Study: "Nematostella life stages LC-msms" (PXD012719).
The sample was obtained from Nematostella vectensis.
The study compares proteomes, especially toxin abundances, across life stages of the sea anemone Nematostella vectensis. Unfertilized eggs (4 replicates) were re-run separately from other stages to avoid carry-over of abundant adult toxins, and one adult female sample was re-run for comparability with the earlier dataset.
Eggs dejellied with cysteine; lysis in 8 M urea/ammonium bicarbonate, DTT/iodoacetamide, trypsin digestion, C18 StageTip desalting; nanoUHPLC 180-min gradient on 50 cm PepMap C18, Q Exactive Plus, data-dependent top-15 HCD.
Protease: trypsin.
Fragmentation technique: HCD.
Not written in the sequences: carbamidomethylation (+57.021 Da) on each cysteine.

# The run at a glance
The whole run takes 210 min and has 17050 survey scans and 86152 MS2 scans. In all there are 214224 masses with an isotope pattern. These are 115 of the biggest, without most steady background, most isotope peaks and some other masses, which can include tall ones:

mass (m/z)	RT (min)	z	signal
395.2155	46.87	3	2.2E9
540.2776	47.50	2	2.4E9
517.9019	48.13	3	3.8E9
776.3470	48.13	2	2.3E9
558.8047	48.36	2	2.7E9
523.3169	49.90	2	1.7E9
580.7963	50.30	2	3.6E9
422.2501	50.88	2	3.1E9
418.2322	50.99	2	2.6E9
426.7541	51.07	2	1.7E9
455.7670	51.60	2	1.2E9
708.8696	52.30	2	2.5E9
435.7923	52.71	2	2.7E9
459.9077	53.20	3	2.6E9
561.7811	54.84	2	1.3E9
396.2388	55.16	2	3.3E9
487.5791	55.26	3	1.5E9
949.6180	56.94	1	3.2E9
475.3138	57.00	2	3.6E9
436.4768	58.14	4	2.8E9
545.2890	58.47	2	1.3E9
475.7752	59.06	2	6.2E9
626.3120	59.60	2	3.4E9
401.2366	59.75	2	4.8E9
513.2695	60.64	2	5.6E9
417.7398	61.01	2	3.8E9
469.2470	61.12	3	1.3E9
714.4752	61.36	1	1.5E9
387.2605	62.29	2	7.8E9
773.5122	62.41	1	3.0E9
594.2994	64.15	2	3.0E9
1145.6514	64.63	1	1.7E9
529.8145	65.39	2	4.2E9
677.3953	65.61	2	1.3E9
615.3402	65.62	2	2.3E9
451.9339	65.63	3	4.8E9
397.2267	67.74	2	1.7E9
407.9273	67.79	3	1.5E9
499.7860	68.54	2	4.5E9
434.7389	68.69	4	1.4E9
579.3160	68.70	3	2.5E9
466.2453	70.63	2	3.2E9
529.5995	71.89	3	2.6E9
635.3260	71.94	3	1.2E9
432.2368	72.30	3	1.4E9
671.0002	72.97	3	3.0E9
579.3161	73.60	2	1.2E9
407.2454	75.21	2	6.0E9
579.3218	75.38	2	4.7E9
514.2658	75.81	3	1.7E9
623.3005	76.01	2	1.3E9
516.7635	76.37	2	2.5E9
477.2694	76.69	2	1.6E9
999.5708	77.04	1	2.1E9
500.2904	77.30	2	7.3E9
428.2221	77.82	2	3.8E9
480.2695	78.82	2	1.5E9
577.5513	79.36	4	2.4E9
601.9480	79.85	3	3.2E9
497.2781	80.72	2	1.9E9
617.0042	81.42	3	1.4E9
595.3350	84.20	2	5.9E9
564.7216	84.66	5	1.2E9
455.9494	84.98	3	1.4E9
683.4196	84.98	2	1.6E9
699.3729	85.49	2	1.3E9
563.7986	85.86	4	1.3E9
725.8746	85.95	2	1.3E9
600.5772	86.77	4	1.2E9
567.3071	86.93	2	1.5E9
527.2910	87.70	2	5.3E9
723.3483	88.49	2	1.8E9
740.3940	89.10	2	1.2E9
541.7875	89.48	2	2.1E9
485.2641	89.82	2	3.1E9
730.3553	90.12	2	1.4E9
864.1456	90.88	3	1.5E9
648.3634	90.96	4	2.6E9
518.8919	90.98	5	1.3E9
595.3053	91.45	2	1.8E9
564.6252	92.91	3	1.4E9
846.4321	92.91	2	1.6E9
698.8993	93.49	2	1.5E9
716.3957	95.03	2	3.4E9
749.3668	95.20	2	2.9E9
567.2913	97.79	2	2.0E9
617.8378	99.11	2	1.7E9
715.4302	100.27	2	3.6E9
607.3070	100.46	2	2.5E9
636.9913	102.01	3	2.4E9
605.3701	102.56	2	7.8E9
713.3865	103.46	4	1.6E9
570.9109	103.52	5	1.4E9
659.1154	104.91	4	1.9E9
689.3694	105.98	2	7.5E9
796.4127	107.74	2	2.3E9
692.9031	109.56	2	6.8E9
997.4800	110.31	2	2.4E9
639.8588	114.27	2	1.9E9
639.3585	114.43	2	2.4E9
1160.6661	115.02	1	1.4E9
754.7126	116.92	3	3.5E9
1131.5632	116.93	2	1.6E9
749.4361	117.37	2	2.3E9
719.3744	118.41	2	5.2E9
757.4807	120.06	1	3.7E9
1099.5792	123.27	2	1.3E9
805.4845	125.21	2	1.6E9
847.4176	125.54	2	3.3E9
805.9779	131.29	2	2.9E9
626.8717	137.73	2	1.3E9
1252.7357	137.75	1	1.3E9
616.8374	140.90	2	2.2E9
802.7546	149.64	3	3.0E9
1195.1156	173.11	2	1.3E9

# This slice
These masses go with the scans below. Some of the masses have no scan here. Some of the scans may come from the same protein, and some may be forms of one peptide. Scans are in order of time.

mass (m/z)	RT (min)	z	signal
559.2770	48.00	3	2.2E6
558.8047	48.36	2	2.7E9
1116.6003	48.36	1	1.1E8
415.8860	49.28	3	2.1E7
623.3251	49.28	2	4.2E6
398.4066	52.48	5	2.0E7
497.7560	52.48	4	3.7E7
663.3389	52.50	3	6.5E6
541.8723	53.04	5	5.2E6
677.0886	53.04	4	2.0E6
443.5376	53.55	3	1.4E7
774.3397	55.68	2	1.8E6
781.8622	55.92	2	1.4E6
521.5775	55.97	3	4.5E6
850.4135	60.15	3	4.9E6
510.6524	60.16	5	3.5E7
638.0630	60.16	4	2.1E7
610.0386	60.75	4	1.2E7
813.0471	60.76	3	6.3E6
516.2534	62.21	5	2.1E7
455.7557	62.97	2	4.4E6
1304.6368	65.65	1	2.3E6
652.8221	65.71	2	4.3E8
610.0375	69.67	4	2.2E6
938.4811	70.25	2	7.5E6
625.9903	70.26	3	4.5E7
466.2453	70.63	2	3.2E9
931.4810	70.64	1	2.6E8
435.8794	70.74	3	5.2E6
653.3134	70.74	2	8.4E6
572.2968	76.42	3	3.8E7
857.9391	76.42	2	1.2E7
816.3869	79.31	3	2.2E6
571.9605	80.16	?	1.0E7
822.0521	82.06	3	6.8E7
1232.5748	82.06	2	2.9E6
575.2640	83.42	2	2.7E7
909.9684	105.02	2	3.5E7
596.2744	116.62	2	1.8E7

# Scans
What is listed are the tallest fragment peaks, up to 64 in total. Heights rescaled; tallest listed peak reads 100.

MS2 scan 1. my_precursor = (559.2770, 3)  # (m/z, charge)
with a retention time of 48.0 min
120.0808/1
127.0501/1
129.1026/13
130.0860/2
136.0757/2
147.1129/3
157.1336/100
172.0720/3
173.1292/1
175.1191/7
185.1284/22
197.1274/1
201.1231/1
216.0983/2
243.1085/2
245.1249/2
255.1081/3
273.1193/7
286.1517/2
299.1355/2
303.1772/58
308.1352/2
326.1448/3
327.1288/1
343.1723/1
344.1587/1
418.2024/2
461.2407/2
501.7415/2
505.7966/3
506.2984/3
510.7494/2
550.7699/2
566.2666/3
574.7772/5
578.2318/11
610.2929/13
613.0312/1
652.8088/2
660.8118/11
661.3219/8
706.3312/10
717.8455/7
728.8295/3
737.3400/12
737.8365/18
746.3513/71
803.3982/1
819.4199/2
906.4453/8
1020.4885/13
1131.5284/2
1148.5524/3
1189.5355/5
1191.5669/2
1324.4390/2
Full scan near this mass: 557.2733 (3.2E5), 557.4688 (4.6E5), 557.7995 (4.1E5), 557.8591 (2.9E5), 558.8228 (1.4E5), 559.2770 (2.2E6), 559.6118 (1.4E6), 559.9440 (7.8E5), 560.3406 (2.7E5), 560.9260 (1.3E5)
Top candidate: AIGNTAQNSLKCDQR [0.99]
From: UMOD/GP2/OIT3-like D8C domain-containing protein (NEMVEDRAFT_v1g200164, A7RPI2)
Assigned peaks:
a2	157.1336
internal-GN	172.0720
internal-SL-CO	173.1292
y1	175.1191
b2	185.1284
internal-SL	201.1231
internal-NT	216.0983
internal-QN	243.1085
internal-GNT-H2O	255.1081
internal-GNT	273.1193
y2-NH3	286.1517
y2	303.1772
internal-GNTA	344.1587
y3	418.2024
y8-H2O^2+	501.7415
y8^2+	510.7494
y9-NH3^2+	566.2666
y9^2+	574.7772
y4	578.2318
y10^2+	610.2929
y11^2+	660.8118
y5	706.3312
y12^2+	717.8455
y13-H2O^2+	737.3400
y13-NH3^2+	737.8365
y13^2+	746.3513
y6	819.4199
y7	906.4453
y8	1020.4885
y9-NH3	1131.5284
y9	1148.5524

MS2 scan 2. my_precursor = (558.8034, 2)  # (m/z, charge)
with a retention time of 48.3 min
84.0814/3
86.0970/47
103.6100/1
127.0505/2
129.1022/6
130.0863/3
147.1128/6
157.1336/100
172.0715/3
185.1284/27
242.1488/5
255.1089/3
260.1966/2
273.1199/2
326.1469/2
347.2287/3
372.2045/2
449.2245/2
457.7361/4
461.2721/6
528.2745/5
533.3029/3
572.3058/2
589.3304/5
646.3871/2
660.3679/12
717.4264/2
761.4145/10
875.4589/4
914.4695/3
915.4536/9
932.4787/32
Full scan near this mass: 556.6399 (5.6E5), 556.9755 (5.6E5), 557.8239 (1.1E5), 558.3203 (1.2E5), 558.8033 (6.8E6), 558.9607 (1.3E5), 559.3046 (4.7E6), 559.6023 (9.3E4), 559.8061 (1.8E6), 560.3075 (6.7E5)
Relative to scan 1, the neutral mass is about 559.22 Da lighter. Recurring here: scan 1's b2. Moved by the same mass: that scan's y5 to 147.1128 (y1 here), y6 to 260.1966 (y2 here), y7 to 347.2287 (y3 here), y8 to 461.2721 (y4 here), y9 to 589.3304 (y5 here).
Top candidate: AIGNTAQNSLK [0.99]
From: UMOD/GP2/OIT3-like D8C domain-containing protein (NEMVEDRAFT_v1g200164, A7RPI2)
Assigned peaks:
immonium K-NH3	84.0814
immonium L/I	86.0970
y1-H2O	129.1022
y1-NH3	130.0863
y1	147.1128
a2	157.1336
internal-GN	172.0715
b2	185.1284
b3	242.1488
internal-GNT-H2O	255.1089
y2	260.1966
internal-GNT	273.1199
y3	347.2287
y7-H2O^2+	372.2045
y9-H2O^2+	457.7361
y4	461.2721
b6	528.2745
y5-NH3	572.3058
y5	589.3304
y6	660.3679
y7	761.4145
y8	875.4589
y9-H2O	914.4695
y9-NH3	915.4536
y9	932.4787

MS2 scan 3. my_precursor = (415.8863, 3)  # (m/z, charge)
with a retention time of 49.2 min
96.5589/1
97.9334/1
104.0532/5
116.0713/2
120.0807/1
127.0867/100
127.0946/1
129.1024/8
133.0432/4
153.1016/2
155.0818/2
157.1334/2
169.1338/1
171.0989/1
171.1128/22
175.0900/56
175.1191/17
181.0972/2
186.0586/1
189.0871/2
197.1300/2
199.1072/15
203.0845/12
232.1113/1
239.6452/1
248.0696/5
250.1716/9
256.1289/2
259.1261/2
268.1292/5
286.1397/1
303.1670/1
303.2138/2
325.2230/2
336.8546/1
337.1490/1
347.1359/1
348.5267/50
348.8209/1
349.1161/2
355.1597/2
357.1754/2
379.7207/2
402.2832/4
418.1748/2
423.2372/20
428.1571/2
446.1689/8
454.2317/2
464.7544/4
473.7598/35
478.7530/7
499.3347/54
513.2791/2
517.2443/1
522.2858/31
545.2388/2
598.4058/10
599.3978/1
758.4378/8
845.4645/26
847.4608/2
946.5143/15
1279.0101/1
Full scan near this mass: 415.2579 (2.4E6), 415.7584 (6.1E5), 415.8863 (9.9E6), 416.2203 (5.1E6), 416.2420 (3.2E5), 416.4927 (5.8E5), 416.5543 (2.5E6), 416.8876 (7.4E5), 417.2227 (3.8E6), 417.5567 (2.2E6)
Top candidate: AMPTSCVPVKR [0.99]
From: UMOD/GP2/OIT3-like D8C domain-containing protein (NEMVEDRAFT_v1g200164, A7RPI2)
Assigned peaks:
immonium M	104.0532
immonium C(cam)	133.0432
internal-VP-CO	169.1338
internal-PT-CO	171.1128
a2	175.0900
y1	175.1191
internal-PT-H2O	181.0972
internal-TS	189.0871
internal-VP	197.1300
internal-PT	199.1072
b2	203.0845
internal-SC	248.0696
y4^2+	250.1716
internal-PTS-H2O	268.1292
internal-PTS	286.1397
y2	303.2138
internal-PVK	325.2230
internal-SCV	347.1359
y9^3+	348.5267
internal-TSC	349.1161
y6^2+	379.7207
y3	402.2832
y7^2+	423.2372
internal-PTSC	446.1689
y8-H2O^2+	464.7544
y8^2+	473.7598
y4	499.3347
y9-H2O^2+	513.2791
y9^2+	522.2858
internal-PTSCV	545.2388
y5	598.4058
y6	758.4378
y7	845.4645
y8	946.5143

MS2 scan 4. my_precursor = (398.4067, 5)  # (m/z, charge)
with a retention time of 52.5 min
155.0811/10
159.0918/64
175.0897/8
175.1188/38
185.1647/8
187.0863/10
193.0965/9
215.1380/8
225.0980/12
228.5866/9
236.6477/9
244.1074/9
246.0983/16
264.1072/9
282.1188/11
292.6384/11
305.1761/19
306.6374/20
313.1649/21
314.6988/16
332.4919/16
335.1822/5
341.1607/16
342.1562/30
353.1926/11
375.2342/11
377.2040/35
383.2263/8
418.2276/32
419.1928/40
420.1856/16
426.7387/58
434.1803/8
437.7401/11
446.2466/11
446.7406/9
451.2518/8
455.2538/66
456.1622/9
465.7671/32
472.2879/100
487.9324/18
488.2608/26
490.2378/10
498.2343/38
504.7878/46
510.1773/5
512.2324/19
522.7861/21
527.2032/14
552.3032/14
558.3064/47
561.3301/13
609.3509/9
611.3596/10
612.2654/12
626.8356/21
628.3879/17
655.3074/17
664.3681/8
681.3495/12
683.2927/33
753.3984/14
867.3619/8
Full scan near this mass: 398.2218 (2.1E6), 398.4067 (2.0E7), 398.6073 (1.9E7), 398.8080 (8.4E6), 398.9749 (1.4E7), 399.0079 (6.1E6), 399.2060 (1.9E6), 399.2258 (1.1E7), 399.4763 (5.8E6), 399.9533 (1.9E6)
Top candidate: RCGTHAPGWIVGSHPSLR [0.99]
From: UMOD/GP2/OIT3-like D8C domain-containing protein (NEMVEDRAFT_v1g200164, A7RPI2)
Assigned peaks:
internal-PG	155.0811
immonium W	159.0918
y1	175.1188
internal-SH	225.0980
y4^2+	236.6477
internal-GW	244.1074
internal-GSH-H2O	264.1072
internal-GSH	282.1188
y5^2+	305.1761
b5^2+	306.6374
y16^5+	335.1822
internal-PGW	341.1607
b6^2+	342.1562
y3	375.2342
y7^2+	377.2040
y8-NH3^2+	418.2276
b8^2+	419.1928
y8^2+	426.7387
internal-CGTH	456.1622
y4	472.2879
b9^2+	512.2324
y5	609.3509
b5	612.2654
y7	753.3984

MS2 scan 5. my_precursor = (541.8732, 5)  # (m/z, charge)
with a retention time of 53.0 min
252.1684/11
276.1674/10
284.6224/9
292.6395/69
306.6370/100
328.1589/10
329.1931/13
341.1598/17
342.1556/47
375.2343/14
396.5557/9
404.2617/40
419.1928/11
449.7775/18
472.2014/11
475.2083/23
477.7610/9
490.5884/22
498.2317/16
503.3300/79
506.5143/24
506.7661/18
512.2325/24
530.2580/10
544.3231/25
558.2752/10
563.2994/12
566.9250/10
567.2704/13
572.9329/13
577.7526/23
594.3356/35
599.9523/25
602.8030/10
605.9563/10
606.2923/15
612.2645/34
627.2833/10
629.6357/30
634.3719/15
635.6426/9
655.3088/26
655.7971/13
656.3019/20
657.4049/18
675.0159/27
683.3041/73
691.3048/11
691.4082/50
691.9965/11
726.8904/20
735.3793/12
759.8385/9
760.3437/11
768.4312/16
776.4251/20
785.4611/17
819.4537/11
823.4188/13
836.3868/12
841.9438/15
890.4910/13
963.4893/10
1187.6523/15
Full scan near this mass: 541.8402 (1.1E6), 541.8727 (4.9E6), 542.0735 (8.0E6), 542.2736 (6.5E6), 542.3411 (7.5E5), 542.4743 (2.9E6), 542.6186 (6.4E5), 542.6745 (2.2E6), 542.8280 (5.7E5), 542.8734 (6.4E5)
Top candidate: RCGTHAPGWMVGAHPTVAQGMVTRK [0.99]
From: UMOD/GP2/OIT3-like D8C domain-containing protein (NEMVEDRAFT_v1g200164, A7RPI2)
Assigned peaks:
y4^2+	252.1684
b5^2+	306.6370
internal-PGW	341.1598
b6^2+	342.1556
y11^3+	396.5557
y3	404.2617
b8^2+	419.1928
internal-PGWM	472.2014
b4	475.2083
y4	503.3300
b9^2+	512.2325
b16^3+	572.9329
b10^2+	577.7526
y11^2+	594.3356
b17^3+	605.9563
b17^3+ iso1	606.2923
b5	612.2645
b11^2+	627.2833
b18^3+	629.6357
y5	634.3719
a6	655.3088
b12^2+	655.7971
b12^2+ iso1	656.3019
y19^3+	675.0159
b6	683.3041
y14^2+	726.8904
b14^2+	759.8385
b14^2+ iso1	760.3437
y15^2+	776.4251
y7	819.4537
y16^2+	841.9438
y8	890.4910
y18^2+	963.4893
y11	1187.6523

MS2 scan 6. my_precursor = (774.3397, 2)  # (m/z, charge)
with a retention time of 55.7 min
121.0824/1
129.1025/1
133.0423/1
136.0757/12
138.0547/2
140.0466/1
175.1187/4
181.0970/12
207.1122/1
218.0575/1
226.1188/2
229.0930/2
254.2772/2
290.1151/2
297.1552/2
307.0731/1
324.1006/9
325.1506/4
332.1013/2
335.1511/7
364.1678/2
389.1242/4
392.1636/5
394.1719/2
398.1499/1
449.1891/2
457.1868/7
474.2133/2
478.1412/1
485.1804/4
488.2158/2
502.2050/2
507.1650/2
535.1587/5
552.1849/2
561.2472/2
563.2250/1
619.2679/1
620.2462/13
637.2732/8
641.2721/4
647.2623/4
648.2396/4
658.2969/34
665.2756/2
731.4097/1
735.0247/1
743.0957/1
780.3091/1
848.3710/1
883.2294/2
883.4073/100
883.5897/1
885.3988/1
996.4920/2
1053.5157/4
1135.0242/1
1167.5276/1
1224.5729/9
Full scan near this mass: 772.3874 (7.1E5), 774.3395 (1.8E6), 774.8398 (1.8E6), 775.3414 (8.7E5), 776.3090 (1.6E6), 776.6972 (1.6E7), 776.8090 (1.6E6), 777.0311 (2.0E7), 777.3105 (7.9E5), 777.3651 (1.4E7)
Top candidate: YCGNGIPQPPECR [0.99]
From: UMOD/GP2/OIT3-like D8C domain-containing protein (NEMVEDRAFT_v1g200164, A7RPI2)
Assigned peaks:
immonium C(cam)	133.0423
immonium Y	136.0757
y1	175.1187
internal-CG	218.0575
internal-PQ	226.1188
internal-GNG	229.0930
b2	324.1006
internal-CGN	332.1013
y2	335.1511
internal-CGNG	389.1242
b4-NH3	478.1412
b5-NH3	535.1587
b5	552.1849
y4	561.2472
a6	637.2732
y5-NH3	641.2721
b6-H2O	647.2623
b6-NH3	648.2396
y5	658.2969
b6	665.2756
y7	883.4073
y8	996.4920
y9	1053.5157
y11	1224.5729

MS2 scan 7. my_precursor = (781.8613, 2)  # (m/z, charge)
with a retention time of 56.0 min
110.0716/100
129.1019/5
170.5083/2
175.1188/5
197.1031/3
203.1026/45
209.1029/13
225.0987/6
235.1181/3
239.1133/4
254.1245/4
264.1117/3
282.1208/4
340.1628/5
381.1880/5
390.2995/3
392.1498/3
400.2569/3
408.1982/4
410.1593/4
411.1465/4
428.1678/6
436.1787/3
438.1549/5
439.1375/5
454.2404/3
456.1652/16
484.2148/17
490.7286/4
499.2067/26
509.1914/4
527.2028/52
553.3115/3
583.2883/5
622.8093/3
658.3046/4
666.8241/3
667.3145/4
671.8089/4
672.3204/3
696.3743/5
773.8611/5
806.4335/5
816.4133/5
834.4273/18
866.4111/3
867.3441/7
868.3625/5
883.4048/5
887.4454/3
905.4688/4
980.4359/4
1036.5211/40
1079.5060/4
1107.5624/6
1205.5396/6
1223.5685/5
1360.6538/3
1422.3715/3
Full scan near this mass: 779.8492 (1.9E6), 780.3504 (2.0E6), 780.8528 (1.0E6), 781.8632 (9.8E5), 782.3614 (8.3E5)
Top candidate: CGTHAPGWIVGSHPS [0.99]
From: UMOD/GP2/OIT3-like D8C domain-containing protein (NEMVEDRAFT_v1g200164, A7RPI2)
Assigned peaks:
immonium H	110.0716
internal-SH-CO	197.1031
y2	203.1026
internal-HA	209.1029
internal-SH	225.0987
internal-HP	235.1181
internal-TH	239.1133
internal-GSH-H2O	264.1117
internal-GSH	282.1208
y3	340.1628
internal-VGSH	381.1880
a4	428.1678
b4-H2O	438.1549
b4	456.1652
y5	484.2148
b9^2+	490.7286
a5	499.2067
b5-H2O	509.1914
b5	527.2028
internal-PGWIV	553.3115
y6	583.2883
y12^2+	622.8093
b13-H2O^2+	671.8089
y7	696.3743
b8	867.3441
b9	980.4359
y10	1036.5211
b10	1079.5060
y11	1107.5624
b12-H2O	1205.5396
b12	1223.5685

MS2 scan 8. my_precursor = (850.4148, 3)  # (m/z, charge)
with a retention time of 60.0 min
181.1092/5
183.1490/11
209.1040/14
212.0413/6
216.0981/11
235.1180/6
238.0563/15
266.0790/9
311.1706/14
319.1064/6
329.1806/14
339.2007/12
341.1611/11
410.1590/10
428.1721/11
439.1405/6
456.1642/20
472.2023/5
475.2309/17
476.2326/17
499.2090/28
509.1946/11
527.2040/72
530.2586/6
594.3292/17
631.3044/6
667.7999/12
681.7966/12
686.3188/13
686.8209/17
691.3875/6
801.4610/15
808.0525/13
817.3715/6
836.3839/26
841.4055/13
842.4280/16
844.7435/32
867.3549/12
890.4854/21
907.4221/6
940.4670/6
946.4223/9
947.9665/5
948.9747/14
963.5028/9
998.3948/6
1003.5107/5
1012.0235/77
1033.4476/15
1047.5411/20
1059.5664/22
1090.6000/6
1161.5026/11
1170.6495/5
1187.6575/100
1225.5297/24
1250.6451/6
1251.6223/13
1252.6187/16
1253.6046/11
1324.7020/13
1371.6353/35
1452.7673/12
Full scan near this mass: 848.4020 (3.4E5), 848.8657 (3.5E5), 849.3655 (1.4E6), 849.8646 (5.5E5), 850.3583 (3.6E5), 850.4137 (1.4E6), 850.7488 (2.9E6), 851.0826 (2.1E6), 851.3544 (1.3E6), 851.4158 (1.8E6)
Relative to scan 5, this peptide measures about 156.11 Da lighter. The peaks in common include scan 5's y8, y11, y11^2+ and y18^2+. Shifted by that mass, divided by the ion's charge: that scan's b4 to 319.1064 (b3 here), b5 to 456.1642 (b4 here), b6 to 527.2040 (b5 here), b14^2+ to 681.7966 (b13^2+ here).
Top candidate: CGTHAPGWMVGAHPTVAQGMVTRK [0.99]
From: UMOD/GP2/OIT3-like D8C domain-containing protein (NEMVEDRAFT_v1g200164, A7RPI2)
Assigned peaks:
internal-HA-CO	181.1092
internal-HA	209.1040
internal-HP	235.1180
b3	319.1064
internal-PGW	341.1611
a4	428.1721
b4	456.1642
internal-PGWM	472.2023
a5	499.2090
b5-H2O	509.1946
b5	527.2040
y11^2+	594.3292
b13^2+	681.7966
y6	691.3875
precursor-NH3^3+	844.7435
b8	867.3549
y8	890.4854
y18^2+	963.5028
b9	998.3948
y19-NH3^2+	1003.5107
y19^2+	1012.0235
y20^2+	1047.5411
y10	1090.6000
y11	1187.6575
b12	1225.5297
y12	1324.7020
y14	1452.7673

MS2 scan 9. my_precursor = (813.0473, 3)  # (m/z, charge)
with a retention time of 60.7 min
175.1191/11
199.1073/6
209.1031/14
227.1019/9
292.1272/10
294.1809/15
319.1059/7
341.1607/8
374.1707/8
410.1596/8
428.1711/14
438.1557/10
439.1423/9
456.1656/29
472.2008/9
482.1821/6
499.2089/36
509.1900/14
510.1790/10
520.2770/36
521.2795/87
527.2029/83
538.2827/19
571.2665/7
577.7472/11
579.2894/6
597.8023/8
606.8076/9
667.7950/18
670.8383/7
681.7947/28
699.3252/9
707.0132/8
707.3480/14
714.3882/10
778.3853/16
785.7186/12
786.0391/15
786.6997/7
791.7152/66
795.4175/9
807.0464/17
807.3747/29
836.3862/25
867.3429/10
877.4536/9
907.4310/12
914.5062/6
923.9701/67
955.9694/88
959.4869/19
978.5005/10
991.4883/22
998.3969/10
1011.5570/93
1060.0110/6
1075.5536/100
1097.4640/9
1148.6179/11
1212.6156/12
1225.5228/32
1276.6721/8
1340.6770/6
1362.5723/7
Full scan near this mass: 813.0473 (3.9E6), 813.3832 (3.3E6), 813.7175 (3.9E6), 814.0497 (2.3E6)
Relative to scan 8, this peptide measures about 112.10 Da lighter. Recurring here: scan 8's b3, b4, b5, b9, b12 and b13^2+. Shifted by that mass, divided by the ion's charge: that scan's y6 to 579.2894 (y5 here), y8 to 778.3853 (y7 here), y10 to 978.5005 (y9 here), y11 to 1075.5536 (y10 here), y11^2+ to 538.2827 (y10^2+ here).
Top candidate: CGTHAPGWMVGAHPTVAQGM(ox)VTR [0.99]
From: UMOD/GP2/OIT3-like D8C domain-containing protein (NEMVEDRAFT_v1g200164, A7RPI2)
Assigned peaks:
y1	175.1191
internal-PT	199.1073
internal-HA	209.1031
b3	319.1059
internal-PGW	341.1607
a4	428.1711
b4-H2O	438.1557
b4	456.1656
internal-PGWM	472.2008
a5	499.2089
b5-H2O	509.1900
b5	527.2029
y10^2+	538.2827
internal-PGWMV	571.2665
b11^2+	577.7472
y5	579.2894
y11-H2O^2+	597.8023
y11^2+	606.8076
y13^2+	670.8383
b13^2+	681.7947
y20^3+	707.0132
y6	707.3480
y7-CH4SO	714.3882
y7	778.3853
precursor-CH4SO^3+	791.7152
precursor-H2O^3+	807.0464
precursor-NH3^3+	807.3747
y8	877.4536
y9-CH4SO	914.5062
y18-CH4SO^2+	923.9701
y18^2+	955.9694
y19-CH4SO^2+	959.4869
y9	978.5005
y19^2+	991.4883
b9	998.3969
y10-CH4SO	1011.5570
y20^2+	1060.0110
y10	1075.5536
b10	1097.4640
y11-CH4SO	1148.6179
y11	1212.6156
b12	1225.5228
y13-CH4SO	1276.6721
y13	1340.6770
b13	1362.5723

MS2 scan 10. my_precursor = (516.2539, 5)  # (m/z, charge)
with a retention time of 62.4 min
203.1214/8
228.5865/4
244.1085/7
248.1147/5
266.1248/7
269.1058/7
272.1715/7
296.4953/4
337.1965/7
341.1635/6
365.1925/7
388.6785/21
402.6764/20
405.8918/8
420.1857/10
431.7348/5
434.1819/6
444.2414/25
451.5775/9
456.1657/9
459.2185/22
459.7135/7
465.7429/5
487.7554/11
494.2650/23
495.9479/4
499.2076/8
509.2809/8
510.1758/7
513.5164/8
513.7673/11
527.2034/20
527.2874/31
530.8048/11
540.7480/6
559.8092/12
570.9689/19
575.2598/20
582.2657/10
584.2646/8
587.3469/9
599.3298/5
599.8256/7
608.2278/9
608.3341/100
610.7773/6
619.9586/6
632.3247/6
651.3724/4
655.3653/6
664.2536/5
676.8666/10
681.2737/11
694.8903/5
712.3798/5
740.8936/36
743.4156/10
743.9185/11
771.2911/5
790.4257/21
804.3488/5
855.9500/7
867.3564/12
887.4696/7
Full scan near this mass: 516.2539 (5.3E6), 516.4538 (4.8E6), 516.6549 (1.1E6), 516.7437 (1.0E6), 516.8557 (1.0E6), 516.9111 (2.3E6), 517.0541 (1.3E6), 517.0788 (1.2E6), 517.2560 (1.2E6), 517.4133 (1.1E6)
Top candidate: CGTHAPGWMVGAHPTVAQGMVT(fo)RK [0.25]; or CGTHAPGWMVGAHPT(fo)VAQGMVTRK [0.05]; or CGTHAPGWMVGAHPTVAQGMVTRK(fo) [0.05]
The peaks do not settle the modification site.
From: UMOD/GP2/OIT3-like D8C domain-containing protein (NEMVEDRAFT_v1g200164, A7RPI2), if the peptide is right
Assigned peaks, assuming the first:
b4^2+	228.5865
internal-GW	244.1085
internal-GAH	266.1248
internal-PGW	341.1635
internal-VGAH	365.1925
y11^3+	405.8918
b8^2+	434.1819
y12^3+	451.5775
b4	456.1657
y14^3+	494.2650
a5	499.2076
y9^2+	509.2809
b5	527.2034
y15^3+	527.2874
y10^2+	559.8092
y16^3+	570.9689
y11-H2O^2+	599.3298
y11-NH3^2+	599.8256
y11^2+	608.3341
y12^2+	676.8666
b7	681.2737
y13^2+	712.3798
y14^2+	740.8936
y15^2+	790.4257
y16^2+	855.9500
b8	867.3564

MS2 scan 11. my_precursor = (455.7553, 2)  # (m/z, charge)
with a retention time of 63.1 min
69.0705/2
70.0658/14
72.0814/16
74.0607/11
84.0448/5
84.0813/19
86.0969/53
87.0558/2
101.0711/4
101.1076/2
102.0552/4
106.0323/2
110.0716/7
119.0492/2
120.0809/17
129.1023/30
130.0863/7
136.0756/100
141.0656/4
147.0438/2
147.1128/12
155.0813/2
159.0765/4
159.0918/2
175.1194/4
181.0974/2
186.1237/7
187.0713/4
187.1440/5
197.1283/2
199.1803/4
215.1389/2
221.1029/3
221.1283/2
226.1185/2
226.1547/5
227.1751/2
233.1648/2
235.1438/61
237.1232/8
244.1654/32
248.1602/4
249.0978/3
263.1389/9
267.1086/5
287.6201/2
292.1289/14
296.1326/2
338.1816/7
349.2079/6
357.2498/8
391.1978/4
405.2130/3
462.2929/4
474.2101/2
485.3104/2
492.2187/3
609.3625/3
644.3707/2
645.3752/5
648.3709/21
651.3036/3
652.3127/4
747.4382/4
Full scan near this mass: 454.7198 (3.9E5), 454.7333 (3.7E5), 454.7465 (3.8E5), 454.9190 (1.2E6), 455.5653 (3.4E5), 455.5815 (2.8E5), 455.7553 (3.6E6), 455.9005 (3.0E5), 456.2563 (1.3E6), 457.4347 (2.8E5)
Top candidate: YVYQLPK [0.99]
From: UMOD/GP2/OIT3-like D8C domain-containing protein (NEMVEDRAFT_v1g200164, A7RPI2)
Assigned peaks:
immonium P	70.0658
immonium V	72.0814
immonium Q-NH3	84.0448
immonium K-NH3	84.0813
immonium L/I	86.0969
immonium Q	101.0711
immonium K	101.1076
y1-H2O	129.1023
y1-NH3	130.0863
immonium Y	136.0756
y1	147.1128
y2-H2O	226.1547
a2	235.1438
y2	244.1654
b2	263.1389
internal-YQ	292.1289
y3	357.2498
internal-VYQ	391.1978
internal-YQL	405.2130
y4	485.3104
y5	648.3709
y6	747.4382

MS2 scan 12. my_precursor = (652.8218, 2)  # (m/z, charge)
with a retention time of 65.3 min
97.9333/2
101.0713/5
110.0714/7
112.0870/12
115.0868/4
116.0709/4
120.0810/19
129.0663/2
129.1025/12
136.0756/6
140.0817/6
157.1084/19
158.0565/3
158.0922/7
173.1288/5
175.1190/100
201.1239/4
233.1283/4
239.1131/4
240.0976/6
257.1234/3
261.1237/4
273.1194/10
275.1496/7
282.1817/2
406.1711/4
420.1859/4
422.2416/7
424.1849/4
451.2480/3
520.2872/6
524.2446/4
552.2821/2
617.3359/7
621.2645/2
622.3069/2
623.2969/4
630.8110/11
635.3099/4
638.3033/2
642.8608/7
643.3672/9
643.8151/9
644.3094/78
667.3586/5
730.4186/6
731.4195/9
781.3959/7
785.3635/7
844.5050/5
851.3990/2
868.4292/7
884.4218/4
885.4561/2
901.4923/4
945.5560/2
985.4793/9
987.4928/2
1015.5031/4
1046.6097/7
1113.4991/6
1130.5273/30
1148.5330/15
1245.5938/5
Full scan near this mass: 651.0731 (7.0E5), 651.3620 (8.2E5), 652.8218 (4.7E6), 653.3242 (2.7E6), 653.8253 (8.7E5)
Top candidate: RYTVFNSFDR [0.99]
From: UMOD/GP2/OIT3-like D8C domain-containing protein (NEMVEDRAFT_v1g200164, A7RPI2)
Assigned peaks:
immonium R-NH3	112.0870
immonium F	120.0810
immonium Y	136.0756
y1-H2O	157.1084
y1-NH3	158.0922
internal-TV-CO	173.1288
y1	175.1190
internal-TV	201.1239
y2-NH3	273.1194
y3-NH3	420.1859
b4	520.2872
y4	524.2446
y5-NH3	621.2645
precursor-H2O^2+	643.8151
precursor-NH3^2+	644.3094
b5	667.3586
b6	781.3959
y6	785.3635
b7-NH3	851.3990
b7	868.4292
y7	884.4218
y8	985.4793
b8	1015.5031
b9-NH3	1113.4991
b9	1130.5273
y9	1148.5330

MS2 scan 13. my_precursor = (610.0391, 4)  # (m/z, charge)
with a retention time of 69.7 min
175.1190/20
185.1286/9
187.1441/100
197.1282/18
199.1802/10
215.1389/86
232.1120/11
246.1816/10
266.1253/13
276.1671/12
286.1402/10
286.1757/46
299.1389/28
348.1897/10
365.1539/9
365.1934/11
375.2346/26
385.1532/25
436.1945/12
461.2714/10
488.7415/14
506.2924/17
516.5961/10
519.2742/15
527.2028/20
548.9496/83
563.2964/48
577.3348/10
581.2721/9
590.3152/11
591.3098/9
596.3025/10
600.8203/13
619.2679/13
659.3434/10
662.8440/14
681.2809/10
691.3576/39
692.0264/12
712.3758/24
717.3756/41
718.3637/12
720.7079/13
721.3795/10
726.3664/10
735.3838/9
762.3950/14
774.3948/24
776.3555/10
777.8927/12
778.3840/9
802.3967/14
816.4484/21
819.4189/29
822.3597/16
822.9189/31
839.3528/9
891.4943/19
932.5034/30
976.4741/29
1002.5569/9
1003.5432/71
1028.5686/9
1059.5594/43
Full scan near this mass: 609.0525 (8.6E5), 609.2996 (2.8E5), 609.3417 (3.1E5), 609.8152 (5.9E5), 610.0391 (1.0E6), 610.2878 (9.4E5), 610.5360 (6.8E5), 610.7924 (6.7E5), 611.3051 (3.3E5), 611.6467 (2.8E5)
Top candidate: CGTHAPGWM(ox)VGAHPTVAQGMVTR [0.95]
From: UMOD/GP2/OIT3-like D8C domain-containing protein (NEMVEDRAFT_v1g200164, A7RPI2)
Assigned peaks:
y1	175.1190
y2	276.1671
y3	375.2346
b5	527.2028
y5	563.2964
y13^2+	662.8440
b7	681.2809
y6	691.3576
y14^2+	712.3758
y7	762.3950
y10	1059.5594

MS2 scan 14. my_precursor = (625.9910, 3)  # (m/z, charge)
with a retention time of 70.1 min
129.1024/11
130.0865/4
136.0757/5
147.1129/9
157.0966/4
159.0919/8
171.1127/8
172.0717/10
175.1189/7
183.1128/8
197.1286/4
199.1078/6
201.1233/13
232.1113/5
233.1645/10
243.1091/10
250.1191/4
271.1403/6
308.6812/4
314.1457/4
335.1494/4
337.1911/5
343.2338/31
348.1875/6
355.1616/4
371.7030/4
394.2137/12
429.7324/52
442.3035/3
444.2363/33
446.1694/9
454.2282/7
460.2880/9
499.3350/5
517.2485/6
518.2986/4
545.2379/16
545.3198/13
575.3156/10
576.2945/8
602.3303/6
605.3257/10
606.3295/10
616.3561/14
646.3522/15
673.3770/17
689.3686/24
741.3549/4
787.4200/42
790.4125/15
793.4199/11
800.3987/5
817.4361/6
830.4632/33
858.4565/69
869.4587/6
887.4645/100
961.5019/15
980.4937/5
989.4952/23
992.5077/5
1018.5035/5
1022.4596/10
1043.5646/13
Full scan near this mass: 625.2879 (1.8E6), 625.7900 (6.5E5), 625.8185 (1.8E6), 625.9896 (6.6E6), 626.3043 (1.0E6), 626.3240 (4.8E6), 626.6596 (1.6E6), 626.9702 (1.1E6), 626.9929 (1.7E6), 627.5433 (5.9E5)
Top candidate: RFLGAAGNAMPTSCVPVK [0.99]
From: UMOD/GP2/OIT3-like D8C domain-containing protein (NEMVEDRAFT_v1g200164, A7RPI2)
Assigned peaks:
y1-H2O	129.1024
y1-NH3	130.0865
y1	147.1129
internal-LG	171.1127
internal-GN	172.0717
internal-VP	197.1286
internal-PT	199.1078
internal-AGN	243.1091
b6^2+	308.6812
internal-AAGN	314.1457
b7^2+	337.1911
y3	343.2338
b8^2+	394.2137
b9^2+	429.7324
y4	442.3035
y8^2+	444.2363
internal-PTSC	446.1694
internal-PTSCV	545.2379
b5	545.3198
y5	602.3303
b6	616.3561
b7	673.3770
y6	689.3686
b8	787.4200
y7	790.4125
a9	830.4632
b9	858.4565
y8-H2O	869.4587
y8	887.4645
a10	961.5019
b10	989.4952
y9	1018.5035

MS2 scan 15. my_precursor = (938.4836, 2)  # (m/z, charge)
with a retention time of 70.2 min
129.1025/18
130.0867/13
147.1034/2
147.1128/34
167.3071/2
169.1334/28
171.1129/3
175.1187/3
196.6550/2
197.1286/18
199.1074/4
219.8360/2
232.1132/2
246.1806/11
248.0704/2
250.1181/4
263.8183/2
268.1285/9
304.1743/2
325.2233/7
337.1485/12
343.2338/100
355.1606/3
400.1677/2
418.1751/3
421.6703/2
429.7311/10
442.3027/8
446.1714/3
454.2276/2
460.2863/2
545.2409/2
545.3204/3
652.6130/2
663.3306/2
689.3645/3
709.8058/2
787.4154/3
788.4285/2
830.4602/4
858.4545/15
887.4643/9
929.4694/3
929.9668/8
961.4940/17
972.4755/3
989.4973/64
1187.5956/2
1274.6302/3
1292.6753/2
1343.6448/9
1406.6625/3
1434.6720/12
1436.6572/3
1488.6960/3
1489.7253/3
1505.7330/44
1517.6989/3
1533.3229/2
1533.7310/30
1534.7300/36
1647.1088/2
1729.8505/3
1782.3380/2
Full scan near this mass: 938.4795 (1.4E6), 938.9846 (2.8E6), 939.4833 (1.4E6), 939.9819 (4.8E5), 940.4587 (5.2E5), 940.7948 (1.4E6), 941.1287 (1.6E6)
Same neutral mass as scan 14, at another charge and at about the same time. The peaks in common include scan 14's b9, b9^2+, b10, y1, y3, y4, y6 and y8.
Top candidate: RFLGAAGNAMPTSCVPVK [0.99]
From: UMOD/GP2/OIT3-like D8C domain-containing protein (NEMVEDRAFT_v1g200164, A7RPI2)
Assigned peaks:
y1-H2O	129.1025
y1-NH3	130.0867
y1	147.1128
internal-VP-CO	169.1334
internal-LG	171.1129
internal-VP	197.1286
internal-PT	199.1074
y2	246.1806
internal-SC	248.0704
b2	304.1743
y3-H2O	325.2233
y3	343.2338
b9^2+	429.7311
y4	442.3027
internal-PTSC	446.1714
internal-PTSCV	545.2409
b5	545.3204
y6	689.3645
b8	787.4154
a9	830.4602
b9	858.4545
y8	887.4643
precursor-H2O^2+	929.4694
precursor-NH3^2+	929.9668
b10-NH3	972.4755
b10	989.4973
b12	1187.5956
b13	1274.6302
a14	1406.6625
b14	1434.6720
a15	1505.7330
b15	1533.7310
b15 iso1	1534.7300
b17	1729.8505

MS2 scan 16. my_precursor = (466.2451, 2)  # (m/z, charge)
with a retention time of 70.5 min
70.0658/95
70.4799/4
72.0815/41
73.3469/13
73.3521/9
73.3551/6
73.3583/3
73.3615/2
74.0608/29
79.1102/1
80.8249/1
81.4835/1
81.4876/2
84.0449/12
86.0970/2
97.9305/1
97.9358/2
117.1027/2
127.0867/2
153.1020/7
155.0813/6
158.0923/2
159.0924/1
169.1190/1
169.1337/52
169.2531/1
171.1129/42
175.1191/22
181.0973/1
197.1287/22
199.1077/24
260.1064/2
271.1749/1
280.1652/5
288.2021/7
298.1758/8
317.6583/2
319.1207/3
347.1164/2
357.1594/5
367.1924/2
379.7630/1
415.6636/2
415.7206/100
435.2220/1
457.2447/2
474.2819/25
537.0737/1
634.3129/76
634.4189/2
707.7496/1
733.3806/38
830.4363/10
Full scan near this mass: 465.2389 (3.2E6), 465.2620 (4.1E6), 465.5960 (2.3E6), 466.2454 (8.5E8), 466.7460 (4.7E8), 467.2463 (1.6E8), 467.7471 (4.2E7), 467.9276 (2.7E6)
Top candidate: TPVCWLR [0.99]
From: UMOD/GP2/OIT3-like D8C domain-containing protein (NEMVEDRAFT_v1g200164, A7RPI2)
Assigned peaks:
immonium P	70.0658
immonium V	72.0815
a1	74.0608
immonium L/I	86.0970
y1-NH3	158.0923
immonium W	159.0924
internal-PV-CO	169.1337
a2	171.1129
y1	175.1191
b2-H2O	181.0973
internal-PV	197.1287
b2	199.1077
internal-VC	260.1064
y2-NH3	271.1749
b3-H2O	280.1652
y2	288.2021
b3	298.1758
y4^2+	317.6583
internal-CW-CO	319.1207
internal-CW	347.1164
internal-PVC	357.1594
y5^2+	367.1924
y6^2+	415.7206
y3	474.2819
y4	634.3129
y5	733.3806
y6	830.4363

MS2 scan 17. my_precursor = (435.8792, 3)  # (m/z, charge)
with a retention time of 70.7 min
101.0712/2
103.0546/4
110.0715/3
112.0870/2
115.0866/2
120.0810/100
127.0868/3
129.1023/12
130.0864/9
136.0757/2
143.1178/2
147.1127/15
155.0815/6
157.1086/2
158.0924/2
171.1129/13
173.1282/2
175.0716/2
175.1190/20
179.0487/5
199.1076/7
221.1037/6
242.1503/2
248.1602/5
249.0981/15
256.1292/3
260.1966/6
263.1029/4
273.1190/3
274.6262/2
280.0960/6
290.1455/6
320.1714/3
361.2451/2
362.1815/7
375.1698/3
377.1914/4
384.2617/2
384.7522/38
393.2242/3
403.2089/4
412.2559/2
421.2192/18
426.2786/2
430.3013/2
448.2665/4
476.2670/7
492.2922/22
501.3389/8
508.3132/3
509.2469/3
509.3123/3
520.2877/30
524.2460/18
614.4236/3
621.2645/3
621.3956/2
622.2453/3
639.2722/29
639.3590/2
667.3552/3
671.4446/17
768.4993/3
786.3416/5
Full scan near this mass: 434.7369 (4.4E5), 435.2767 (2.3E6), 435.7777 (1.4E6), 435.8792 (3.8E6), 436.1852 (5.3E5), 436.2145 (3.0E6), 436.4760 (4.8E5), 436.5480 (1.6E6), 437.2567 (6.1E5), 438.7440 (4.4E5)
Against scan 12, this peptide measures about 0.99 Da heavier. Shared peaks include that scan's b4, b5, y1 and y4. Shifted by that mass: scan 12's y6 to 786.3416.
Top candidate: RYTVFN(deam)SFDR [0.99]
From: UMOD/GP2/OIT3-like D8C domain-containing protein (NEMVEDRAFT_v1g200164, A7RPI2)
Assigned peaks:
immonium R-NH3	112.0870
immonium F	120.0810
immonium Y	136.0757
y1-H2O	157.1086
y1-NH3	158.0924
y1	175.1190
internal-FN(deam)	263.1029
y2-NH3	273.1190
y2	290.1455
b2	320.1714
a3	393.2242
b3-H2O	403.2089
b3	421.2192
a4	492.2922
b4	520.2877
y4	524.2460
y5-H2O	621.2645
y5-NH3	622.2453
y5	639.2722
a5	639.3590
b5	667.3552
y6	786.3416

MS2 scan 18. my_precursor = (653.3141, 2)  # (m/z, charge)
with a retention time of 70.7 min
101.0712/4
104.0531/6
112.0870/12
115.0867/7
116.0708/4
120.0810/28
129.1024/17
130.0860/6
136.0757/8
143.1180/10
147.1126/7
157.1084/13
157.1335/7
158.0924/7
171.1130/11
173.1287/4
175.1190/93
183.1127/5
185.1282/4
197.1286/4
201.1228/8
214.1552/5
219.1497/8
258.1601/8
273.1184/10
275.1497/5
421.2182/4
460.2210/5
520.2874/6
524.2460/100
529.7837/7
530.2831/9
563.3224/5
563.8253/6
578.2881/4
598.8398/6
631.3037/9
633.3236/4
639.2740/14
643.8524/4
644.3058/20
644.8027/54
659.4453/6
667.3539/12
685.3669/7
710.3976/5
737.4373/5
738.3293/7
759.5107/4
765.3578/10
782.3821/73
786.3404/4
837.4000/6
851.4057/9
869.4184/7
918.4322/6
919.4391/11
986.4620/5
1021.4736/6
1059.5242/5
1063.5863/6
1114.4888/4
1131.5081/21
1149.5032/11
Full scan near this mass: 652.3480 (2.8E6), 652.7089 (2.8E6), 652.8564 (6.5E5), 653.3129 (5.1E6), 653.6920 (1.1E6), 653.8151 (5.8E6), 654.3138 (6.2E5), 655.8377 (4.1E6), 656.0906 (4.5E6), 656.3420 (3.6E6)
The same neutral mass as scan 17, in a different charge state and at about the same time. The peaks in common include that scan's b3, b4, b5, y1, y4, y5 and y6.
Top candidate: RYTVFN(deam)SFDR [0.99]
From: UMOD/GP2/OIT3-like D8C domain-containing protein (NEMVEDRAFT_v1g200164, A7RPI2)
Assigned peaks:
immonium R-NH3	112.0870
immonium F	120.0810
immonium Y	136.0757
y1-H2O	157.1084
y1-NH3	158.0924
internal-TV-CO	173.1287
y1	175.1190
internal-TV-H2O	183.1127
internal-TV	201.1228
y2-NH3	273.1184
b3	421.2182
b4	520.2874
y4	524.2460
y5	639.2740
precursor-H2O^2+	644.3058
precursor-NH3^2+	644.8027
b5	667.3539
b6-NH3	765.3578
b6	782.3821
y6	786.3404
b7-H2O	851.4057
b7	869.4184
y8	986.4620
b9-NH3	1114.4888
b9	1131.5081

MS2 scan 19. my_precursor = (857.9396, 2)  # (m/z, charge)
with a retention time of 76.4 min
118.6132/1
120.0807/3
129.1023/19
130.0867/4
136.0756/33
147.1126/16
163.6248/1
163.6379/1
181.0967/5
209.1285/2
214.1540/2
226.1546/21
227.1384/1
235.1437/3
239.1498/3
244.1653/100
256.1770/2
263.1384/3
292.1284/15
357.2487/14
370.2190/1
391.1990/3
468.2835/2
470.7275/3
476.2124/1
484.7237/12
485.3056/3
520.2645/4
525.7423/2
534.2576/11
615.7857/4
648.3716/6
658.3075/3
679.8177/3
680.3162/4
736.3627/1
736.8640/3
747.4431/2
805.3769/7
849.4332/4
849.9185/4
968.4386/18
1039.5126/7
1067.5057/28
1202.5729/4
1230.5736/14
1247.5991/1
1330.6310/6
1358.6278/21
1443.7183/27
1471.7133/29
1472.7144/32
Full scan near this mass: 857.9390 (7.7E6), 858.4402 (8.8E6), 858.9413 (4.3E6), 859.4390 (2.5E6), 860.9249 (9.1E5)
Against scan 11, the neutral mass is about 804.37 Da heavier. The peaks in common include that scan's y1, y2, y3, y4, y5 and y6. Shifted by that mass: scan 11's b2 to 1067.5057 (b9 here).
Top candidate: VRNCGAFYVYQLPK [0.99]
From: UMOD/GP2/OIT3-like D8C domain-containing protein (NEMVEDRAFT_v1g200164, A7RPI2)
Assigned peaks:
immonium F	120.0807
y1-H2O	129.1023
y1-NH3	130.0867
immonium Y	136.0756
y1	147.1126
y2-H2O	226.1546
y2-NH3	227.1384
internal-YV-CO	235.1437
b2-NH3	239.1498
y2	244.1653
b2	256.1770
internal-YV	263.1384
internal-YQ	292.1284
y3	357.2487
b3	370.2190
internal-VYQ	391.1990
y4-NH3	468.2835
b8-NH3^2+	476.2124
b8^2+	484.7237
y4	485.3056
b9-NH3^2+	525.7423
b9^2+	534.2576
b10^2+	615.7857
y5	648.3716
b6	658.3075
b11^2+	679.8177
b11^2+ iso1	680.3162
b12^2+	736.3627
y6	747.4431
b7	805.3769
precursor-NH3^2+	849.4332
b8	968.4386
a9	1039.5126
b9	1067.5057
a10	1202.5729
b10	1230.5736
a11	1330.6310
b11	1358.6278
a12	1443.7183
b12	1471.7133
b12 iso1	1472.7144

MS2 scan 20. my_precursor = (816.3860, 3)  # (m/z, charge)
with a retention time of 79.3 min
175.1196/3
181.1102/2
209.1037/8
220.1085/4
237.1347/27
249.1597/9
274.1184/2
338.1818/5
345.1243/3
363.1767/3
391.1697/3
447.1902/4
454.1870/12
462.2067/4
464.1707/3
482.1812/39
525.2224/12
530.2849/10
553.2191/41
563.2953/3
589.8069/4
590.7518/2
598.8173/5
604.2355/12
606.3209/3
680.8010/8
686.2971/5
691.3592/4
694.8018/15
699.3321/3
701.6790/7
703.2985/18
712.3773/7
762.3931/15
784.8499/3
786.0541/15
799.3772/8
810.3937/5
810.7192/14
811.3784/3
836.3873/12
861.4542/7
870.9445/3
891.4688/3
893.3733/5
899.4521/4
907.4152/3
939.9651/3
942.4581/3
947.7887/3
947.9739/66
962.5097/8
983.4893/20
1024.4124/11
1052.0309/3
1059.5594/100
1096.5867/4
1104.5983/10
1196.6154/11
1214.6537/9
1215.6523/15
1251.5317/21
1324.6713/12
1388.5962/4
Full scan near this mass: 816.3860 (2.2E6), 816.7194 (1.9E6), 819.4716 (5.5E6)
Relative to scan 13, the neutral mass is about 10.01 Da heavier. Shared peaks include scan 13's y1, y5, y6, y7, y10 and y14^2+.
Top candidate: (+26)-CGTHAPGWMVGAHPTVAQGMVTR [0.85]
From: UMOD/GP2/OIT3-like D8C domain-containing protein (NEMVEDRAFT_v1g200164, A7RPI2)
Assigned peaks:
y1	175.1196
internal-HA-CO	181.1102
internal-HA	209.1037
b3	345.1243
internal-HAPG	363.1767
b8^2+	447.1902
a4	454.1870
b4-H2O	464.1707
b4	482.1812
a5	525.2224
y10^2+	530.2849
b5	553.2191
y5	563.2953
y11-H2O^2+	589.8069
b11^2+	590.7518
y11^2+	598.8173
y6	691.3592
b13^2+	694.8018
y20^3+	701.6790
y14^2+	712.3773
y7	762.3931
b15-H2O^2+	784.8499
precursor-H2O^3+	810.3937
precursor-NH3^3+	810.7192
y8	861.4542
y16^2+	870.9445
b8	893.3733
y17^2+	899.4521
y18^2+	947.9739
y9	962.5097
y19^2+	983.4893
b9	1024.4124
y20^2+	1052.0309
y10	1059.5594
y11	1196.6154
b12	1251.5317
y13	1324.6713
b13	1388.5962

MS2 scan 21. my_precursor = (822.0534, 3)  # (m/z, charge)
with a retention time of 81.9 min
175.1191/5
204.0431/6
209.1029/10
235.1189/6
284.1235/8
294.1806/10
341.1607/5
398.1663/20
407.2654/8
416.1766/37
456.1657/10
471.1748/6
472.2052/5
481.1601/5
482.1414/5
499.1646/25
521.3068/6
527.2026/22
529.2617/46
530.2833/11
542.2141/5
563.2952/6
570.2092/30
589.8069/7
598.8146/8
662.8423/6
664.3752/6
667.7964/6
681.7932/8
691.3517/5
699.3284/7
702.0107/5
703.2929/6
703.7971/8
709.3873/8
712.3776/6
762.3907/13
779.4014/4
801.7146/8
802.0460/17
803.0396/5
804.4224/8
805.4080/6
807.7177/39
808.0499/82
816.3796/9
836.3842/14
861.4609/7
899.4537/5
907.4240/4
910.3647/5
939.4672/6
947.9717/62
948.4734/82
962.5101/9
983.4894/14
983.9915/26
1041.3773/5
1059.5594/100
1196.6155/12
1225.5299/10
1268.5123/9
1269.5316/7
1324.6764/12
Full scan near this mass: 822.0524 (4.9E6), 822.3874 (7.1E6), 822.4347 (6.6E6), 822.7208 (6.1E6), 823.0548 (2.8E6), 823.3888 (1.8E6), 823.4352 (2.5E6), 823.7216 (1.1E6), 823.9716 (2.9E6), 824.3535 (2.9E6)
Against scan 20, this peptide measures about 17.00 Da heavier. Shared peaks include scan 20's y10^2+, y11, y11^2+, y13, y14^2+, y17^2+, y18^2+ and y19^2+. Moved by the same mass, divided by the ion's charge: that scan's b5 to 570.2092, b8 to 910.3647, b12 to 1268.5123, b13^2+ to 703.2929.
Top candidate: (carb)-CGTHAPGWMVGAHPTVAQGMVTR [0.85]
From: UMOD/GP2/OIT3-like D8C domain-containing protein (NEMVEDRAFT_v1g200164, A7RPI2)
Assigned peaks:
y1	175.1191
b1	204.0431
internal-HA	209.1029
internal-HP	235.1189
internal-PGW	341.1607
a4	471.1748
b4-H2O	481.1601
b4	499.1646
y10^2+	530.2833
a5	542.2141
y5	563.2952
b5	570.2092
y11-H2O^2+	589.8069
y11^2+	598.8146
y13^2+	662.8423
y6	691.3517
b13^2+	703.2929
b13^2+ iso1	703.7971
y14^2+	712.3776
y7	762.3907
precursor-NH3^3+	816.3796
y8	861.4609
y17^2+	899.4537
b8	910.3647
y18-NH3^2+	939.4672
y18^2+	947.9717
y18^2+ iso1	948.4734
y9	962.5101
y19^2+	983.4894
y19^2+ iso1	983.9915
y10	1059.5594
y11	1196.6155
b12	1268.5123
y13	1324.6764

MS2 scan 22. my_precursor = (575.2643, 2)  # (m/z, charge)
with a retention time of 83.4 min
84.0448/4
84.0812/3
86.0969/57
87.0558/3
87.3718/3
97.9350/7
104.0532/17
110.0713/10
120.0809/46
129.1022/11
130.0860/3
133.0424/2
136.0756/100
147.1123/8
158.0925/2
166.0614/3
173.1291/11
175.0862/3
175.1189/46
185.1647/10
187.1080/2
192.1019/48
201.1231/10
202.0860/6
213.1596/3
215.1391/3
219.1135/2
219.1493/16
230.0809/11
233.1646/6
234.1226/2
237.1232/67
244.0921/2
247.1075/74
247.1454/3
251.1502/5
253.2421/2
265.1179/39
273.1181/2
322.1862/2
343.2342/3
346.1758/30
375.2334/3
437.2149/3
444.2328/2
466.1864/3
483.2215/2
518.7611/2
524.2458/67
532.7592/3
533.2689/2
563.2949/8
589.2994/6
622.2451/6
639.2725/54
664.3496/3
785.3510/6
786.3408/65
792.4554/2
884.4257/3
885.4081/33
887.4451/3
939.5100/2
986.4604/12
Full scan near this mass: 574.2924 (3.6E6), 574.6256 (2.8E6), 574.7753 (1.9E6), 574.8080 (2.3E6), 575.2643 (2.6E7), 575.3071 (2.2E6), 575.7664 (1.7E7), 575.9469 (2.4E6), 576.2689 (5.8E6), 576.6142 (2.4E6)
Compared with scan 18, the neutral mass is about 156.10 Da lighter. Shared peaks include that scan's y1, y4, y5, y6 and y8. Shifted by that mass: that scan's b3 to 265.1179 (b2 here).
Top candidate: YTVFN(deam)SFDR [0.99]
From: UMOD/GP2/OIT3-like D8C domain-containing protein (NEMVEDRAFT_v1g200164, A7RPI2)
Assigned peaks:
immonium F	120.0809
immonium Y	136.0756
y1-NH3	158.0925
internal-TV-CO	173.1291
y1	175.1189
internal-TV	201.1231
internal-VF-CO	219.1493
a2	237.1232
b2-H2O	247.1075
internal-VF	247.1454
b2	265.1179
y2-NH3	273.1181
b3-H2O	346.1758
y3	437.2149
y4	524.2458
y5-NH3	622.2451
y5	639.2725
y6	786.3408
y7	885.4081
y8	986.4604

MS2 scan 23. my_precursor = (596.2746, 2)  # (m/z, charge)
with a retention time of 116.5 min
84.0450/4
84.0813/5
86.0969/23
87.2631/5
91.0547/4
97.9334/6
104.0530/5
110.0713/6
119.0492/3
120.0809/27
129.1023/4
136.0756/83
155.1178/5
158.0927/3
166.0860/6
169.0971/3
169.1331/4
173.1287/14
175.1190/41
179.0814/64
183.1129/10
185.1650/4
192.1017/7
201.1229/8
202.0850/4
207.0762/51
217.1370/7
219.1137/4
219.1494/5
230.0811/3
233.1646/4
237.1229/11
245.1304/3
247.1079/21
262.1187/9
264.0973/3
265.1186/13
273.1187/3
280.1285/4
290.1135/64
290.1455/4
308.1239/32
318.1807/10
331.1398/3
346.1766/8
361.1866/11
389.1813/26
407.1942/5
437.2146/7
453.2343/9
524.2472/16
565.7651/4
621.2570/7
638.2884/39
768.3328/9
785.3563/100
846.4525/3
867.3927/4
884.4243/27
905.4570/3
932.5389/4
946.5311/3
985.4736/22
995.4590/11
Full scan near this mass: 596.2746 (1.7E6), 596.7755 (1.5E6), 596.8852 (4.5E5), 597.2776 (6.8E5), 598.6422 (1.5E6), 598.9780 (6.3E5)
Compared with scan 22, this peptide measures about 42.02 Da heavier. Recurring here: scan 22's y1, y3 and y4.
Top candidate: (carb)-YTVFNSFDR [0.90]
From: UMOD/GP2/OIT3-like D8C domain-containing protein (NEMVEDRAFT_v1g200164, A7RPI2)
Assigned peaks:
immonium F	120.0809
immonium Y	136.0756
y1-NH3	158.0927
internal-TV-CO	173.1287
y1	175.1190
a1	179.0814
internal-TV-H2O	183.1129
internal-TV	201.1229
b1	207.0762
internal-FN	262.1187
y2-NH3	273.1187
a2	280.1285
b2-H2O	290.1135
y2	290.1455
b2	308.1239
internal-VFN	361.1866
b3-H2O	389.1813
b3	407.1942
y3	437.2146
y4	524.2472
y5-NH3	621.2570
y5	638.2884
y6-NH3	768.3328
y6	785.3563
y7-NH3	867.3927
y7	884.4243
y8	985.4736

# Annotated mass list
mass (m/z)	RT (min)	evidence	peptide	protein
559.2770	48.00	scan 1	AIGNTAQNSLKCDQR	UMOD/GP2/OIT3-like D8C domain-containing protein (A7RPI2)
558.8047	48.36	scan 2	AIGNTAQNSLK	UMOD/GP2/OIT3-like D8C domain-containing protein (A7RPI2)
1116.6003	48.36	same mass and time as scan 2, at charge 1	AIGNTAQNSLK	UMOD/GP2/OIT3-like D8C domain-containing protein (A7RPI2)
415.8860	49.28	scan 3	AMPTSCVPVKR	UMOD/GP2/OIT3-like D8C domain-containing protein (A7RPI2)
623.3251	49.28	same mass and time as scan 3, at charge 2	AMPTSCVPVKR	UMOD/GP2/OIT3-like D8C domain-containing protein (A7RPI2)
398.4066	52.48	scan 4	RCGTHAPGWIVGSHPSLR	UMOD/GP2/OIT3-like D8C domain-containing protein (A7RPI2)
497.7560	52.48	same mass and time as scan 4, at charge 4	RCGTHAPGWIVGSHPSLR	UMOD/GP2/OIT3-like D8C domain-containing protein (A7RPI2)
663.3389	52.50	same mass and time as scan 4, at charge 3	RCGTHAPGWIVGSHPSLR	UMOD/GP2/OIT3-like D8C domain-containing protein (A7RPI2)
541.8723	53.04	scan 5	RCGTHAPGWMVGAHPTVAQGMVTRK	UMOD/GP2/OIT3-like D8C domain-containing protein (A7RPI2)
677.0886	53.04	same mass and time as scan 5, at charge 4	RCGTHAPGWMVGAHPTVAQGMVTRK	UMOD/GP2/OIT3-like D8C domain-containing protein (A7RPI2)
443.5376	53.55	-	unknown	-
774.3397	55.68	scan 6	YCGNGIPQPPECR	UMOD/GP2/OIT3-like D8C domain-containing protein (A7RPI2)
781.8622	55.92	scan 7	CGTHAPGWIVGSHPS	UMOD/GP2/OIT3-like D8C domain-containing protein (A7RPI2)
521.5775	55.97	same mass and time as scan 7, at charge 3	CGTHAPGWIVGSHPS	UMOD/GP2/OIT3-like D8C domain-containing protein (A7RPI2)
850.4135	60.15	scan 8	CGTHAPGWMVGAHPTVAQGMVTRK	UMOD/GP2/OIT3-like D8C domain-containing protein (A7RPI2)
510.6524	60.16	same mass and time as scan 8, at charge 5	CGTHAPGWMVGAHPTVAQGMVTRK	UMOD/GP2/OIT3-like D8C domain-containing protein (A7RPI2)
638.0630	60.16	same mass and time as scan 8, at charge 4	CGTHAPGWMVGAHPTVAQGMVTRK	UMOD/GP2/OIT3-like D8C domain-containing protein (A7RPI2)
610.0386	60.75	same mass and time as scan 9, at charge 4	CGTHAPGWMVGAHPTVAQGM(ox)VTR	UMOD/GP2/OIT3-like D8C domain-containing protein (A7RPI2)
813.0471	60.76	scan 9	CGTHAPGWMVGAHPTVAQGM(ox)VTR	UMOD/GP2/OIT3-like D8C domain-containing protein (A7RPI2)
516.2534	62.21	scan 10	CGTHAPGWMVGAHPTVAQGMVT(fo)RK (only a guess)	UMOD/GP2/OIT3-like D8C domain-containing protein (A7RPI2), if the peptide is right
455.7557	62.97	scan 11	YVYQLPK	UMOD/GP2/OIT3-like D8C domain-containing protein (A7RPI2)
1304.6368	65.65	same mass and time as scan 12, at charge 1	RYTVFNSFDR	UMOD/GP2/OIT3-like D8C domain-containing protein (A7RPI2)
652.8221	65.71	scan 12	RYTVFNSFDR	UMOD/GP2/OIT3-like D8C domain-containing protein (A7RPI2)
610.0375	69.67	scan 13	CGTHAPGWM(ox)VGAHPTVAQGMVTR	UMOD/GP2/OIT3-like D8C domain-containing protein (A7RPI2)
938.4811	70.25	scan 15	RFLGAAGNAMPTSCVPVK	UMOD/GP2/OIT3-like D8C domain-containing protein (A7RPI2)
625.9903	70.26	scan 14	RFLGAAGNAMPTSCVPVK	UMOD/GP2/OIT3-like D8C domain-containing protein (A7RPI2)
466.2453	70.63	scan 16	TPVCWLR	UMOD/GP2/OIT3-like D8C domain-containing protein (A7RPI2)
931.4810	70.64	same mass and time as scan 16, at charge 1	TPVCWLR	UMOD/GP2/OIT3-like D8C domain-containing protein (A7RPI2)
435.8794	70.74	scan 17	RYTVFN(deam)SFDR	UMOD/GP2/OIT3-like D8C domain-containing protein (A7RPI2)
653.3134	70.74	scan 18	RYTVFN(deam)SFDR	UMOD/GP2/OIT3-like D8C domain-containing protein (A7RPI2)
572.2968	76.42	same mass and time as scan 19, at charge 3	VRNCGAFYVYQLPK	UMOD/GP2/OIT3-like D8C domain-containing protein (A7RPI2)
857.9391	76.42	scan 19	VRNCGAFYVYQLPK	UMOD/GP2/OIT3-like D8C domain-containing protein (A7RPI2)
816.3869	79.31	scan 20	(+26)-CGTHAPGWMVGAHPTVAQGMVTR	UMOD/GP2/OIT3-like D8C domain-containing protein (A7RPI2)
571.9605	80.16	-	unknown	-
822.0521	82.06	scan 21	(carb)-CGTHAPGWMVGAHPTVAQGMVTR	UMOD/GP2/OIT3-like D8C domain-containing protein (A7RPI2)
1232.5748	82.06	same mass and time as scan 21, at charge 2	(carb)-CGTHAPGWMVGAHPTVAQGMVTR	UMOD/GP2/OIT3-like D8C domain-containing protein (A7RPI2)
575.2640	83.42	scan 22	YTVFN(deam)SFDR	UMOD/GP2/OIT3-like D8C domain-containing protein (A7RPI2)
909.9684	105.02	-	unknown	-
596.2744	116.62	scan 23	(carb)-YTVFNSFDR	UMOD/GP2/OIT3-like D8C domain-containing protein (A7RPI2)

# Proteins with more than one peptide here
- Scans 1, 2, 3, 4, 5, 6, 7, 8, 9, 11, 12, 13, 14, 15, 16, 17, 18, 19, 20, 21, 22 and 23: 15 peptides of UMOD/GP2/OIT3-like D8C domain-containing protein (NEMVEDRAFT_v1g200164, A7RPI2). These scans cover residues 182-206, 224-282 and 291-326 of its 507 residues. Scan 10 may belong here too.